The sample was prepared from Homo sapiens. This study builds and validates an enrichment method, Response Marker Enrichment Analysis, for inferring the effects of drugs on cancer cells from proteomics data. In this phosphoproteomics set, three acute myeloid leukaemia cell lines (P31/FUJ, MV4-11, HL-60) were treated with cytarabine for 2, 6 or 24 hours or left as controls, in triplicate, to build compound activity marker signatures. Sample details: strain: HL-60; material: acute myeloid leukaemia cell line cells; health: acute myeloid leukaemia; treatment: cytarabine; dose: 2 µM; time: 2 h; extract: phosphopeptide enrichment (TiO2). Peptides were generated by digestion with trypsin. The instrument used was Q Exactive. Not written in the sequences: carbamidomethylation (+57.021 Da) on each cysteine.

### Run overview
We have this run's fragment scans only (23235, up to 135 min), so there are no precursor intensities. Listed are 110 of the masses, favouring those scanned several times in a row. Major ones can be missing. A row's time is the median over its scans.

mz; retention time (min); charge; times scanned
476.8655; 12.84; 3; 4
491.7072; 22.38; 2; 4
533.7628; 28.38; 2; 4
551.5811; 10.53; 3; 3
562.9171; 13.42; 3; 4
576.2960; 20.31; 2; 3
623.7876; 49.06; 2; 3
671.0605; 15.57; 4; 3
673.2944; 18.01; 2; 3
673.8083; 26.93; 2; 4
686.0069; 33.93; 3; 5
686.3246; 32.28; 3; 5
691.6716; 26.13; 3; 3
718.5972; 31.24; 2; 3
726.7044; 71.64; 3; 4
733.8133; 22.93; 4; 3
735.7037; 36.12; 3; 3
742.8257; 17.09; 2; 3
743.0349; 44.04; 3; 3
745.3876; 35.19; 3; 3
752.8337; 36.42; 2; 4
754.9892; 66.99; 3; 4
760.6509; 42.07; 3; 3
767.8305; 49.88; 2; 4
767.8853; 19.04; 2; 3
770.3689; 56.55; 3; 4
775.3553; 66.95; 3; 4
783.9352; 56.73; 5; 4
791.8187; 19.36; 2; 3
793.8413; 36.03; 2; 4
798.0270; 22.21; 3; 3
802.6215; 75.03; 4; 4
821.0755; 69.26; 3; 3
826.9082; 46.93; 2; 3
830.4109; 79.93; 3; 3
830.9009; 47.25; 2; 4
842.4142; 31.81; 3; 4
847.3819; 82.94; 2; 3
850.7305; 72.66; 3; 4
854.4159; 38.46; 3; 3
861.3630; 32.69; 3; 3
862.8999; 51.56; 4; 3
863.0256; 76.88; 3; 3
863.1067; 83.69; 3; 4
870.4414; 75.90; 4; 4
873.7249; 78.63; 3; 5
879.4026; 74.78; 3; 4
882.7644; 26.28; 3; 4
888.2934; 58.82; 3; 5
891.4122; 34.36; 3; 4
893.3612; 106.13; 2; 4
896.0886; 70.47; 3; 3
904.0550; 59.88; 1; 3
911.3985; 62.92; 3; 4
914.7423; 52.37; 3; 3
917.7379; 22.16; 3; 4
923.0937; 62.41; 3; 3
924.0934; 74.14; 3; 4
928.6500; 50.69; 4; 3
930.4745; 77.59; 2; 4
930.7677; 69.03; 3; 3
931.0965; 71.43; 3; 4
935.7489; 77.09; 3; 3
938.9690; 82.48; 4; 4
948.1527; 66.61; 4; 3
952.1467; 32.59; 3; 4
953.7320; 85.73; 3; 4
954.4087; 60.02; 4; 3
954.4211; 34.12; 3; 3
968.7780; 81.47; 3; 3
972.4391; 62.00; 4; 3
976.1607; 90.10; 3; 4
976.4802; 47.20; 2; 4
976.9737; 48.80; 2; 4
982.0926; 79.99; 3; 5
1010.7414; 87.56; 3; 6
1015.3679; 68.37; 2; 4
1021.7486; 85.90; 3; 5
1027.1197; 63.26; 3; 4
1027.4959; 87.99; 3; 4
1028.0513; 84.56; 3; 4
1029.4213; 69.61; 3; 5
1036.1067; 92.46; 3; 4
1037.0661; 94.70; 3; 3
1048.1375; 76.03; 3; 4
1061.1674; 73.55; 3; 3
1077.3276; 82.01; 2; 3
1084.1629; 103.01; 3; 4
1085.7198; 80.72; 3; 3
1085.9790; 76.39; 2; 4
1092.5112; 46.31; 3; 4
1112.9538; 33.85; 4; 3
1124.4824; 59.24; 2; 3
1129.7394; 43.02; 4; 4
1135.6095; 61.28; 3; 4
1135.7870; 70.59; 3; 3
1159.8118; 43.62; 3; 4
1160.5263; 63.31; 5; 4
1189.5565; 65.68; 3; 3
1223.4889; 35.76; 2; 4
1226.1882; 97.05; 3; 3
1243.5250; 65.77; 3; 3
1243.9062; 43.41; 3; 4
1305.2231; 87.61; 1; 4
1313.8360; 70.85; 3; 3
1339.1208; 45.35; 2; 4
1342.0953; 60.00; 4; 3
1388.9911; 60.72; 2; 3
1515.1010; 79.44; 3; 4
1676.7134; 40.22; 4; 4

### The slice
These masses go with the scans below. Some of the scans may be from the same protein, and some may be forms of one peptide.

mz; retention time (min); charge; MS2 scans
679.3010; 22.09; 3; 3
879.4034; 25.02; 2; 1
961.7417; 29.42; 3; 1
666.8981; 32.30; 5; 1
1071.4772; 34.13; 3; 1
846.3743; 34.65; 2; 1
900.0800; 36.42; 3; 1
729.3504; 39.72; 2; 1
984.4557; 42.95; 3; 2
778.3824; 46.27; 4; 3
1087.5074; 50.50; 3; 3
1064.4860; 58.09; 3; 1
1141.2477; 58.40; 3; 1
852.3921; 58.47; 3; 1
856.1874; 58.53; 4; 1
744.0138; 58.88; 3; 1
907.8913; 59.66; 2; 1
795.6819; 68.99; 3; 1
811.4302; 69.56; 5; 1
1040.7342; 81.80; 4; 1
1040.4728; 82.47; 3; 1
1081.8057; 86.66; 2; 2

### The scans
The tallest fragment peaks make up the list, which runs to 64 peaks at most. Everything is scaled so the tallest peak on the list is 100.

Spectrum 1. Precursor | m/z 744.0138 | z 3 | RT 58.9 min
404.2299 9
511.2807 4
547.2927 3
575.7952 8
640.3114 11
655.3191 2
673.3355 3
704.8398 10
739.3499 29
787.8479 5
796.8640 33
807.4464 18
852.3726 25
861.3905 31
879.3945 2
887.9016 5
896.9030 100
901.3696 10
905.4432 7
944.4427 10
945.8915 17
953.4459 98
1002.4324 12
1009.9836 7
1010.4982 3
Candidates, best first:
  LLLAEDS(+79.97)EEEVDFLSERR (0.99)
From: Mediator of DNA damage checkpoint protein 1 (MDC1, Q14676)
Peaks accounted for:
- y6^2+, 404.2299
- y8^2+, 511.2807
- y4, 547.2927
- y9^2+, 575.7952
- y10^2+, 640.3114
- y11^2+, 704.8398
- y12-H3PO4^2+, 739.3499
- y13-H3PO4^2+, 796.8640
- y6, 807.4464
- y14-H3PO4^2+, 861.3905
- y15-H3PO4^2+, 896.9030
- y14-H2O^2+, 901.3696
- y7-NH3, 905.4432
- y15^2+, 945.8915
- y16-H3PO4^2+, 953.4459
- y16^2+, 1002.4324
- y17-H3PO4^2+, 1009.9836

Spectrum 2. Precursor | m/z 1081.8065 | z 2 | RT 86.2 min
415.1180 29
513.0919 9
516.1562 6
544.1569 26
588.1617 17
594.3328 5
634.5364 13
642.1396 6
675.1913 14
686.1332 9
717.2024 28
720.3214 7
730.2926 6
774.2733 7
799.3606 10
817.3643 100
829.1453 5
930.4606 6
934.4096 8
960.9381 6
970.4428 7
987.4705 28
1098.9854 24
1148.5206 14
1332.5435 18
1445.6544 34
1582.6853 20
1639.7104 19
Candidates, best first: unassigned

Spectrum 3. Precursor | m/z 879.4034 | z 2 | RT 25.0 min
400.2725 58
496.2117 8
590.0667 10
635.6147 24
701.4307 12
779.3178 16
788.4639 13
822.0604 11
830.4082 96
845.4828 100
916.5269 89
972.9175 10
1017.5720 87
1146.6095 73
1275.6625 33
Candidates, best first:
  SS(+79.97)DLEETAGSTSIPKR (0.70)
  S(+79.97)SDLEETAGSTSIPKR (0.25)
From: Nucleolar protein 56 (NOP56, O00567)
Peaks accounted for under the best match:
- y3, 400.2725
- y6, 701.4307
- y7, 788.4639
- parent-H3PO4^2+, 830.4082
- y8, 845.4828
- y9, 916.5269
- y10, 1017.5720
- y11, 1146.6095
- y12, 1275.6625

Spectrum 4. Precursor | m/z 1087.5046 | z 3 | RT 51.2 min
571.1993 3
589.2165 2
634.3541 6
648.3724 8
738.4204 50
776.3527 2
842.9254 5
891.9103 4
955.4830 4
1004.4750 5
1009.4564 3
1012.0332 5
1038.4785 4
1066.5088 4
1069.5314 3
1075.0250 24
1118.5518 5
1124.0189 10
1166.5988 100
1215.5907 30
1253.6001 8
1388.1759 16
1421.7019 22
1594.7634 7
Candidates, best first:
  SADEADELPPDLPKPPS(+79.97)PAPSSEDPGLAQPR (0.90)
From: Bromo adjacent homology domain-containing 1 protein (BAHD1, Q8TBE0)
Peaks accounted for:
- b6-H2O, 571.1993
- b6, 589.2165
- internal PPDLPK, 648.3724
- y7, 738.4204
- y17-H3PO4^2+, 842.9254
- y17^2+, 891.9103
- y19-H3PO4^2+, 955.4830
- y19^2+, 1004.4750
- y20-H3PO4^2+, 1012.0332
- y10, 1069.5314
- y21^2+, 1118.5518
- y23-H3PO4^2+, 1166.5988
- y23^2+, 1215.5907
- y12, 1253.6001
- y14, 1421.7019

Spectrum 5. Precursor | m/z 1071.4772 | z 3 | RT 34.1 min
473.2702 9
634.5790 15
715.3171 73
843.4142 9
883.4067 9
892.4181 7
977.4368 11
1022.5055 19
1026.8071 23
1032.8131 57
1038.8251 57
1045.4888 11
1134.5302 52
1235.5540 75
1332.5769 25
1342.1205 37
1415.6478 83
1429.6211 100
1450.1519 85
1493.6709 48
Candidates, best first:
  KSS(+79.97)FNVSDVARPEAAGSPPEEGGCTEGTPAK (0.40)
  KS(+79.97)SFNVSDVARPEAAGSPPEEGGCTEGTPAK (0.40)
From: Rho GTPase-activating protein 45 (ARHGAP45, Q92619), if the peptide is right
Peaks accounted for under the best match:
- y5, 473.2702
- y14^2+, 715.3171
- b17-H3PO4^2+, 843.4142
- b17-H2O^2+, 883.4067
- b17^2+, 892.4181
- y10, 977.4368
- parent-H3PO4^3+, 1038.8251
- y23^2+, 1134.5302
- y25^2+, 1235.5540
- y13, 1332.5769
- y27^2+, 1342.1205
- y28^2+, 1415.6478
- y14, 1429.6211
- y29-H3PO4^2+, 1450.1519
- y30-H3PO4^2+, 1493.6709

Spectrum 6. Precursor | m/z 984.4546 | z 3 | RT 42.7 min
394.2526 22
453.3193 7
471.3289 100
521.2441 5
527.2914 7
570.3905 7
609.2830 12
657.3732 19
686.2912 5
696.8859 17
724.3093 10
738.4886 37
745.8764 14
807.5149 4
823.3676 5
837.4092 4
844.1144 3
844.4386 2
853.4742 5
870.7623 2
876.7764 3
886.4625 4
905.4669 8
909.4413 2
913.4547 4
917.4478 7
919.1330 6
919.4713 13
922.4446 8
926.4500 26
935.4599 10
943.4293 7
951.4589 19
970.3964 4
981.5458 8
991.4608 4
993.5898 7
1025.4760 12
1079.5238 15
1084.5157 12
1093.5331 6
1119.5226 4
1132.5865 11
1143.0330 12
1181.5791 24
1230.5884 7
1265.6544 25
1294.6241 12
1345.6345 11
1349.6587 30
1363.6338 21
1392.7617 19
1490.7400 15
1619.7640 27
Candidates, best first:
  KPPAPPS(+79.97)PVQSQS(+79.97)PSTNWS(+79.97)PAVPVKK (0.85)
From: Serine/arginine repetitive matrix protein 1 (SRRM1, Q8IYB3)
Peaks accounted for:
- b4, 394.2526
- y4-H2O, 453.3193
- y4, 471.3289
- y5, 570.3905
- b7-H3PO4, 657.3732
- internal PPS(+79.97)PVQ, 686.2912
- y13-H3PO4^2+, 696.8859
- y7, 738.4886
- y13^2+, 745.8764
- y8-H3PO4, 807.5149
- b15^2+, 823.3676
- b9, 951.4589
- b10-H3PO4, 981.5458
- y9-H3PO4, 993.5898
- b10, 1079.5238
- y22-H3PO4^2+, 1230.5884
- b12, 1294.6241
- b13-H3PO4, 1363.6338
- y13-H3PO4, 1392.7617
- y13, 1490.7400

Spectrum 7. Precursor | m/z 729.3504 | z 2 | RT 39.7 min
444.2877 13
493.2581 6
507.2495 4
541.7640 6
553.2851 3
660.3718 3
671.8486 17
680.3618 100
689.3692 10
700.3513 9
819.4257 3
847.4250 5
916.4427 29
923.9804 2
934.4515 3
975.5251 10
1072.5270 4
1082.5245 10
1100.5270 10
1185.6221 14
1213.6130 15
Candidates, best first:
  NNRPAFFS(+79.97)PSLK (0.80)
  NNRPAFFSPS(+79.97)LK (0.20)
From: Uncharacterized protein KIAA0930 (KIAA0930, Q6ICG6)
Peaks accounted for under the best match:
- y4, 444.2877
- b9-H3PO4^2+, 507.2495
- b5, 553.2851
- y6-H3PO4, 660.3718
- parent-H3PO4^2+, 680.3618
- b6, 700.3513
- a7, 819.4257
- b7, 847.4250
- b8-H3PO4, 916.4427
- y9-H3PO4, 975.5251
- b10-H3PO4, 1100.5270
- b11-H3PO4, 1213.6130

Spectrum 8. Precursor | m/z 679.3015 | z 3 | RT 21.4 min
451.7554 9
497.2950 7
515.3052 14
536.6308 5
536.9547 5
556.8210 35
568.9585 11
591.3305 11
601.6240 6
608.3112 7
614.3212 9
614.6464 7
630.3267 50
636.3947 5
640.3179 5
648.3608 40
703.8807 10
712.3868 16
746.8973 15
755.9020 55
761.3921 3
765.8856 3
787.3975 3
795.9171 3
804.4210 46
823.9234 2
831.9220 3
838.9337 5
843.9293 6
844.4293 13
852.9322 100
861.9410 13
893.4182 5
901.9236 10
Candidates, best first:
  YS(+79.97)PSQNS(+79.97)PIHHIPSRR (0.80)
  Y(+79.97)SPSQNS(+79.97)PIHHIPSRR (0.15)
From: Bcl-2-associated transcription factor 1 (BCLAF1, Q9NYF8)
Peaks accounted for under the best match:
- y7^2+, 451.7554
- y4-H2O, 497.2950
- y4, 515.3052
- y9^2+, 556.8210
- y10-H3PO4^2+, 591.3305
- y10^2+, 640.3179
- y11-H3PO4^2+, 648.3608
- y12-H3PO4^2+, 712.3868
- y13-H3PO4^2+, 755.9020
- y14-H3PO4^2+, 804.4210
- y14-H2O^2+, 844.4293

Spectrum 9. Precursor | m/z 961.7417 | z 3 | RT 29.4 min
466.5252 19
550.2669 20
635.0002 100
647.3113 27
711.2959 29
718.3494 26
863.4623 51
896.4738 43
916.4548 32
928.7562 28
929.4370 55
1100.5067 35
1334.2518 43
Candidates, best first:
  AETEEAAHSVSQEMSVNS(+79.97)PTAQESQR (0.30)
  AETEEAAHSVSQEMS(+79.97)VNSPTAQESQR (0.10)
  AETEEAAHS(+79.97)VSQEMSVNSPTAQESQR (0.05)
From: Zinc finger and BTB domain-containing protein 40 (ZBTB40, Q9NUA8), if the peptide is right
Peaks accounted for under the best match:
- y10-H3PO4^2+, 550.2669
- y5, 647.3113
- y6, 718.3494
- y8, 916.4548

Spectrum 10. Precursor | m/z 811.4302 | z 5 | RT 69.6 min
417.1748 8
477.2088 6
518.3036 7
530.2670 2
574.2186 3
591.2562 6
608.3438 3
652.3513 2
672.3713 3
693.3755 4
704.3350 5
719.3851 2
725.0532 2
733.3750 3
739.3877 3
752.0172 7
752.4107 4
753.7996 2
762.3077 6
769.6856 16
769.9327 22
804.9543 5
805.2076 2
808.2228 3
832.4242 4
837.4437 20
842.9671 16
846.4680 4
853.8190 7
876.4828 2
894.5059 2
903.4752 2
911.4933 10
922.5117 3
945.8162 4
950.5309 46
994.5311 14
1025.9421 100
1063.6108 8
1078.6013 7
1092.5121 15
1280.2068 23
Candidates, best first:
  QASPQNLGTPGLLHPQTS(+79.97)PLLHSLVGQHILSVQQFTK as its M+1 isotope (0.25)
  QAS(+79.97)PQNLGTPGLLHPQTSPLLHSLVGQHILSVQQFTK as its M+1 isotope (0.15)
  QASPQNLGT(+79.97)PGLLHPQTSPLLHSLVGQHILSVQQFTK as its M+1 isotope (0.10)
From: Multifunctional protein CAD (CAD, P27708), if the peptide is right
Peaks accounted for under the best match:
- internal PGLLH, 518.3036
- y12^2+, 693.3755
- y6-NH3, 733.3750
- y7, 837.4437
- y15^2+, 842.9671
- y16^2+, 911.4933
- y8, 950.5309
- y9, 1063.6108

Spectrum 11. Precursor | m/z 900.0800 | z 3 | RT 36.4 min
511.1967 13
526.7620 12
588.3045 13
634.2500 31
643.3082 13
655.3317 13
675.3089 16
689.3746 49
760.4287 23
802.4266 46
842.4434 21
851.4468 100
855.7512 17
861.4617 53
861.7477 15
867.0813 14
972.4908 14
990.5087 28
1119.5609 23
Candidates, best first:
  KSFSKEELM(+15.99)SS(+79.97)DLEETAGSTSIPK as its M+1 isotope (0.15)
  KSFSKEELM(+15.99)S(+79.97)SDLEETAGSTSIPK as its M+1 isotope (0.15)
  KS(+79.97)FSKEELM(+15.99)SSDLEETAGSTSIPK as its M+1 isotope (0.15)
  KSFS(+79.97)KEELM(+15.99)SSDLEETAGSTSIPK as its M+1 isotope (0.15)
From: Nucleolar protein 56 (NOP56, O00567), if the peptide is right
Peaks accounted for under the best match:
- y7, 689.3746
- y8, 760.4287
- y9, 861.4617
- parent-H3PO4^3+, 867.0813
- y10-H2O, 972.4908
- y10, 990.5087
- y11, 1119.5609

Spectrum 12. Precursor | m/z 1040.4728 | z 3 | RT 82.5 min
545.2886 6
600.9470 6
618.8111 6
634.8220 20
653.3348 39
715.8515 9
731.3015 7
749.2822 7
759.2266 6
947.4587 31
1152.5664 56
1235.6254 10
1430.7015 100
Candidates, best first: not identified

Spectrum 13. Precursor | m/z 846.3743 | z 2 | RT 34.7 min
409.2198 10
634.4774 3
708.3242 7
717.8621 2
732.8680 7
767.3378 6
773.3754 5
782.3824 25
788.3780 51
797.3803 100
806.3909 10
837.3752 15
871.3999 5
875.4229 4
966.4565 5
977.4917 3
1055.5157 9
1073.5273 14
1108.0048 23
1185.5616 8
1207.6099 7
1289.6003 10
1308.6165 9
Candidates, best first:
  ERPSS(+79.97)AIYPSDSFR (0.55)
  ERPS(+79.97)SAIYPSDSFR (0.35)
From: Rho guanine nucleotide exchange factor 2 (ARHGEF2, Q92974)
Peaks accounted for under the best match:
- y3, 409.2198
- y6, 708.3242
- y13-H3PO4^2+, 732.8680
- parent-H3PO4^2+, 797.3803
- parent-H2O^2+, 837.3752
- y7, 871.3999
- y8-H2O, 966.4565
- y9, 1055.5157
- b11-H3PO4, 1185.5616
- y12-H3PO4, 1308.6165

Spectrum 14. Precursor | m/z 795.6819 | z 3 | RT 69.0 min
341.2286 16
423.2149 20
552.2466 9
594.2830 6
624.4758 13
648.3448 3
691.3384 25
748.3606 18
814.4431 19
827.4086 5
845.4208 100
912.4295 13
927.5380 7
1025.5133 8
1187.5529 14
Candidates, best first:
  SWPLSIS(+79.97)DSDSGLDPGPGAGDFK (0.10)
  SWPLSISDSDS(+79.97)GLDPGPGAGDFK (0.10)
  SWPLS(+79.97)ISDSDSGLDPGPGAGDFK (0.10)
  SWPLSISDS(+79.97)DSGLDPGPGAGDFK (0.10)
From: Rho GTPase-activating protein 45 (ARHGAP45, Q92619), if the peptide is right
Peaks accounted for under the best match:
- y9^2+, 423.2149
- y6, 594.2830
- y7, 691.3384
- y8, 748.3606
- y9-H2O, 827.4086
- y9, 845.4208

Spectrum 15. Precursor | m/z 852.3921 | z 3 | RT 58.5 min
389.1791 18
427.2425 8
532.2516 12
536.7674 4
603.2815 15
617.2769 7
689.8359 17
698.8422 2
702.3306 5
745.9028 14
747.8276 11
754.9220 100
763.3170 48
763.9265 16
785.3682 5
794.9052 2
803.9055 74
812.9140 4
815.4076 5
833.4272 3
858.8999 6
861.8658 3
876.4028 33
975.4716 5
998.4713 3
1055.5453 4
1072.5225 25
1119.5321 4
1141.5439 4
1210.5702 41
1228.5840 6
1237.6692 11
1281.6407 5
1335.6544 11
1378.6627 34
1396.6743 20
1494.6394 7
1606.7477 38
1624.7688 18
Candidates, best first:
  VMTIPYQPMPASS(+79.97)PVICAGGQDR (0.75)
  VMTIPYQPMPAS(+79.97)SPVICAGGQDR (0.10)
From: Poly(rC)-binding protein 1 (PCBP1, Q15365)
Peaks accounted for under the best match:
- b4-H2O, 427.2425
- y5, 532.2516
- y10^2+, 536.7674
- y6, 603.2815
- internal PYQPM, 617.2769
- y14-H3PO4^2+, 698.8422
- y14^2+, 747.8276
- y7, 763.3170
- b7-H2O, 815.4076
- b7, 833.4272
- y16^2+, 861.8658
- y8, 876.4028
- y9, 975.4716
- y10, 1072.5225
- b10-NH3, 1141.5439
- y12-H3PO4, 1228.5840
- y14-H3PO4, 1396.6743
- y14, 1494.6394
- y16-H3PO4, 1624.7688

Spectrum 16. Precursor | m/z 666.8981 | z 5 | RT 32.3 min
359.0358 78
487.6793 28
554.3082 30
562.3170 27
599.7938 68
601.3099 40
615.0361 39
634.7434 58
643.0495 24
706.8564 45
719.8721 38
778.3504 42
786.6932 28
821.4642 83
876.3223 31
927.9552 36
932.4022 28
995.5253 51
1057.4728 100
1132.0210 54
Candidates, best first:
  AHS(+79.97)EKDQPPFGDSDDSVEADKSSPGIHLER (0.90)
From: Mediator of DNA damage checkpoint protein 1 (MDC1, Q14676)
Peaks accounted for:
- y4, 554.3082
- y10^2+, 562.3170
- y13^2+, 719.8721
- b7-H3PO4, 778.3504
- y22^3+, 786.6932
- y7, 821.4642
- b7, 876.3223
- y17^2+, 927.9552
- y9, 995.5253
- y20^2+, 1057.4728

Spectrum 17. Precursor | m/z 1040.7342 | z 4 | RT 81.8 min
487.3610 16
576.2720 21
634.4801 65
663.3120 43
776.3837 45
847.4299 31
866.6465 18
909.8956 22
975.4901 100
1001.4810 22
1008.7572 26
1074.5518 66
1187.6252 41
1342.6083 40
Candidates, best first:
  AASEQQADTSGGDS(+79.97)PKDESKPPFSYAQLIVQAISSAQDR (0.25)
  AASEQQADTSGGDSPKDESKPPFS(+79.97)YAQLIVQAISSAQDR (0.05)
  AASEQQADTSGGDSPKDES(+79.97)KPPFSYAQLIVQAISSAQDR (0.05)
  AASEQQADTS(+79.97)GGDSPKDESKPPFSYAQLIVQAISSAQDR (0.05)
From: Forkhead box protein K1 (FOXK1, P85037), if the peptide is right
Peaks accounted for under the best match:
- y5, 576.2720
- y6, 663.3120
- y7, 776.3837
- y8, 847.4299
- y9, 975.4901
- y10, 1074.5518
- y11, 1187.6252

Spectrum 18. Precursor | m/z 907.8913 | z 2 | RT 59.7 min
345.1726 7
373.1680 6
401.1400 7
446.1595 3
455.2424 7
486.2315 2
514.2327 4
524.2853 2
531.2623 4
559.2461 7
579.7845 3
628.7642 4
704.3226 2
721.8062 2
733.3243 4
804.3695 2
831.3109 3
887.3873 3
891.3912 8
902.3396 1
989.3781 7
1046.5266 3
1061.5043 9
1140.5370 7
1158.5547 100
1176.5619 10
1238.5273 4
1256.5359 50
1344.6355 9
Candidates, best first:
  SGDIWPGLSAYDNS(+79.97)PR (0.90)
From: Bcl-2-associated transcription factor 1 (BCLAF1, Q9NYF8)
Peaks accounted for:
- b4, 373.1680
- y4-H3PO4, 455.2424
- y10-H3PO4^2+, 531.2623
- b5, 559.2461
- y11-H3PO4^2+, 579.7845
- y11^2+, 628.7642
- y12^2+, 721.8062
- y6-H3PO4, 733.3243
- y7-H3PO4, 804.3695
- y6, 831.3109
- y8-H3PO4, 891.3912
- y7, 902.3396
- y8, 989.3781
- y10-H3PO4, 1061.5043
- y11-H3PO4, 1158.5547
- y11-H2O, 1238.5273
- y11, 1256.5359
- y12-H3PO4, 1344.6355

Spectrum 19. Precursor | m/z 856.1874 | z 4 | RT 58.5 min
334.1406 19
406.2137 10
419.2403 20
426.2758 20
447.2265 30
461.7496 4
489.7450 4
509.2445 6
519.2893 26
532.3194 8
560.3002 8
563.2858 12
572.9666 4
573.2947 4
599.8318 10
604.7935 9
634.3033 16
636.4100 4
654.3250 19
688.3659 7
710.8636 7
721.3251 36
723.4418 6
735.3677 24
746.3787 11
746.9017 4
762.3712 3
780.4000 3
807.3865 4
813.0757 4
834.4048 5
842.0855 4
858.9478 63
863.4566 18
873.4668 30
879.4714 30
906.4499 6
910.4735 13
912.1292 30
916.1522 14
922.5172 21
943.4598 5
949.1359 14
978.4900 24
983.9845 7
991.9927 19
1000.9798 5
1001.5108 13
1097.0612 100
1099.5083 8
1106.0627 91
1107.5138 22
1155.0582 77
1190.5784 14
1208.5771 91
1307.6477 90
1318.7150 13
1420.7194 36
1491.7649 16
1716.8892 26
Candidates, best first:
  LDAFLQPLSKPLS(+79.97)SQPQAIVTEDKTDISSGR (0.60)
  LDAFLQPLSKPLSS(+79.97)QPQAIVTEDKTDISSGR (0.40)
From: DNA mismatch repair protein Mlh1 (MLH1, P40692)
Peaks accounted for under the best match:
- internal DAF, 334.1406
- b4, 447.2265
- y9^2+, 489.7450
- y5, 519.2893
- b5, 560.3002
- y16^3+, 572.9666
- y11^2+, 604.7935
- y6, 634.3033
- internal PLSKPL, 636.4100
- y12^2+, 654.3250
- b6, 688.3659
- y13^2+, 710.8636
- y7, 735.3677
- y14^2+, 746.3787
- b14-H2O^2+, 780.4000
- y22^3+, 813.0757
- y23^3+, 842.0855
- y16^2+, 858.9478
- y8, 863.4566
- y25^3+, 912.1292
- y9, 978.4900
- y19-H3PO4^2+, 1000.9798
- b18^2+, 1001.5108
- y21-H3PO4^2+, 1106.0627
- y10, 1107.5138
- y21^2+, 1155.0582
- y11-H2O, 1190.5784
- y11, 1208.5771
- y12, 1307.6477
- y25-H3PO4^2+, 1318.7150
- y13, 1420.7194
- y14, 1491.7649
- y16, 1716.8892

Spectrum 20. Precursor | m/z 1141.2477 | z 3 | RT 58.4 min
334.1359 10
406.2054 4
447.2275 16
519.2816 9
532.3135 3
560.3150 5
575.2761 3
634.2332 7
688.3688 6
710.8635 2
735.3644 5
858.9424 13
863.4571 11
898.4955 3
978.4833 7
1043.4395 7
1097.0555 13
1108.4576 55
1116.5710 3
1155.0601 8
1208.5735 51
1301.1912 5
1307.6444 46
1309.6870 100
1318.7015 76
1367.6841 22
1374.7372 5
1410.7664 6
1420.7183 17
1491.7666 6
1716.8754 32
Candidates, best first:
  LDAFLQPLSKPLS(+79.97)SQPQAIVTEDKTDISSGR (0.50)
  LDAFLQPLSKPLSS(+79.97)QPQAIVTEDKTDISSGR (0.40)
  LDAFLQPLS(+79.97)KPLSSQPQAIVTEDKTDISSGR (0.10)
From: DNA mismatch repair protein Mlh1 (MLH1, P40692)
Peaks accounted for under the best match:
- y4, 406.2054
- b4, 447.2275
- y5, 519.2816
- a5, 532.3135
- b5, 560.3150
- b6, 688.3688
- y13^2+, 710.8635
- y7, 735.3644
- y16^2+, 858.9424
- y8, 863.4571
- b8, 898.4955
- y9, 978.4833
- y21^2+, 1155.0601
- y11, 1208.5735
- y12, 1307.6444
- y25-H3PO4^2+, 1318.7015
- y25^2+, 1367.6841
- y13, 1420.7183
- y14, 1491.7666
- y16, 1716.8754

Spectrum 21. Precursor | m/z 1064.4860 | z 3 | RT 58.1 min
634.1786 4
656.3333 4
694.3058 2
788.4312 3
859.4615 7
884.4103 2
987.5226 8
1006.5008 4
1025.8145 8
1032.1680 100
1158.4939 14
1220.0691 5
Candidates, best first:
  RIEEFLAQFQSLDETKEEEDAS(+79.97)GSQPK (0.25)
  RIEEFLAQFQSLDETKEEEDASGS(+79.97)QPK (0.25)
From: Origin recognition complex subunit 3 (ORC3, Q9UBD5), if the peptide is right
Peaks accounted for under the best match:
- y7-H3PO4, 656.3333
- b6, 788.4312
- b7, 859.4615
- b8, 987.5226
- y11-H3PO4, 1158.4939

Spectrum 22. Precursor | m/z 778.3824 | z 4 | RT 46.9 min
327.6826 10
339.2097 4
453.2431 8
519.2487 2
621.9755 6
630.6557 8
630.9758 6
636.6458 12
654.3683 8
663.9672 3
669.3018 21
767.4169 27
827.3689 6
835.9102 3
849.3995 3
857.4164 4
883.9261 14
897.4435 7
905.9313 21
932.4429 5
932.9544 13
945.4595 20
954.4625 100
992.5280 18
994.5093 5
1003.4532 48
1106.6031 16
Candidates, best first:
  KWPQGAVPQLPPSAPATSEMTTT(+79.97)PERPR (0.40)
  KWPQGAVPQLPPSAPATS(+79.97)EMTTTPERPR (0.15)
  KWPQGAVPQLPPSAPATSEMT(+79.97)TTPERPR (0.10)
  KWPQGAVPQLPPSAPAT(+79.97)SEMTTTPERPR (0.10)
From: Multifunctional protein CAD (CAD, P27708), if the peptide is right
Peaks accounted for under the best match:
- y5^2+, 327.6826
- internal PQGAV, 453.2431
- y8^2+, 519.2487
- y5, 654.3683
- y18^3+, 669.3018
- b7, 767.4169
- y14^2+, 827.3689
- y16-H3PO4^2+, 857.4164
- y17-H3PO4^2+, 905.9313
- y18-H3PO4^2+, 954.4625
- b9, 992.5280
- y18^2+, 1003.4532

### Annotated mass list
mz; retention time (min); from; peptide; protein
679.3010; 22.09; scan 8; YS(+79.97)PSQNS(+79.97)PIHHIPSRR (site uncertain); BCLAF1
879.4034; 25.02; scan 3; SS(+79.97)DLEETAGSTSIPKR (site uncertain); NOP56
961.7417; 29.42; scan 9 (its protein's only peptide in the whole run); AETEEAAHSVSQEMSVNS(+79.97)PTAQESQR (only a guess); ZBTB40, if the peptide is right (rests on one peptide)
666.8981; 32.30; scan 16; AHS(+79.97)EKDQPPFGDSDDSVEADKSSPGIHLER; MDC1
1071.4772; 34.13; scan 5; KSS(+79.97)FNVSDVARPEAAGSPPEEGGCTEGTPAK (only a guess); ARHGAP45, if the peptide is right
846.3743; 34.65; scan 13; ERPSS(+79.97)AIYPSDSFR (site uncertain); ARHGEF2
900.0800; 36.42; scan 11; KSFSKEELM(+15.99)SS(+79.97)DLEETAGSTSIPK as its M+1 isotope (only a guess); NOP56, if the peptide is right
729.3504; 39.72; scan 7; NNRPAFFS(+79.97)PSLK (site uncertain); KIAA0930
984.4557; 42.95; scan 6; KPPAPPS(+79.97)PVQSQS(+79.97)PSTNWS(+79.97)PAVPVKK; SRRM1
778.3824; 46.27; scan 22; KWPQGAVPQLPPSAPATSEMTTT(+79.97)PERPR (only a guess); CAD, if the peptide is right
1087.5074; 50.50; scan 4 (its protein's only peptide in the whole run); SADEADELPPDLPKPPS(+79.97)PAPSSEDPGLAQPR; BAHD1 (rests on one peptide)
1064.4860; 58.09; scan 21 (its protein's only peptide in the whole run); RIEEFLAQFQSLDETKEEEDAS(+79.97)GSQPK (only a guess); ORC3, if the peptide is right (rests on one peptide)
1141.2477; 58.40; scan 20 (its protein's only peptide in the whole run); LDAFLQPLSKPLS(+79.97)SQPQAIVTEDKTDISSGR (site uncertain); MLH1 (rests on one peptide)
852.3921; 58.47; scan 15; VMTIPYQPMPASS(+79.97)PVICAGGQDR (site uncertain); PCBP1
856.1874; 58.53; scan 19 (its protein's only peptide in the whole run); LDAFLQPLSKPLS(+79.97)SQPQAIVTEDKTDISSGR (site uncertain); MLH1 (rests on one peptide)
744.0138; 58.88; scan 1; LLLAEDS(+79.97)EEEVDFLSERR; MDC1
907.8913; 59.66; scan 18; SGDIWPGLSAYDNS(+79.97)PR; BCLAF1
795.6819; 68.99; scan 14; SWPLSIS(+79.97)DSDSGLDPGPGAGDFK (only a guess); ARHGAP45, if the peptide is right
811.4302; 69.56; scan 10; QASPQNLGTPGLLHPQTS(+79.97)PLLHSLVGQHILSVQQFTK as its M+1 isotope (only a guess); CAD, if the peptide is right
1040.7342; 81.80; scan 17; AASEQQADTSGGDS(+79.97)PKDESKPPFSYAQLIVQAISSAQDR (only a guess); FOXK1, if the peptide is right
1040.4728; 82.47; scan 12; unknown; -
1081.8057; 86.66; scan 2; unknown; -

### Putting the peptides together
- Scans 1 and 16: 2 peptides of Mediator of DNA damage checkpoint protein 1 (MDC1, Q14676). These scans cover residues 162-179 and 483-512 of its 2089 residues.
- Scans 8 and 18: 2 peptides of Bcl-2-associated transcription factor 1 (BCLAF1, Q9NYF8). These scans cover residues 209-224 and 284-299 of its 920 residues.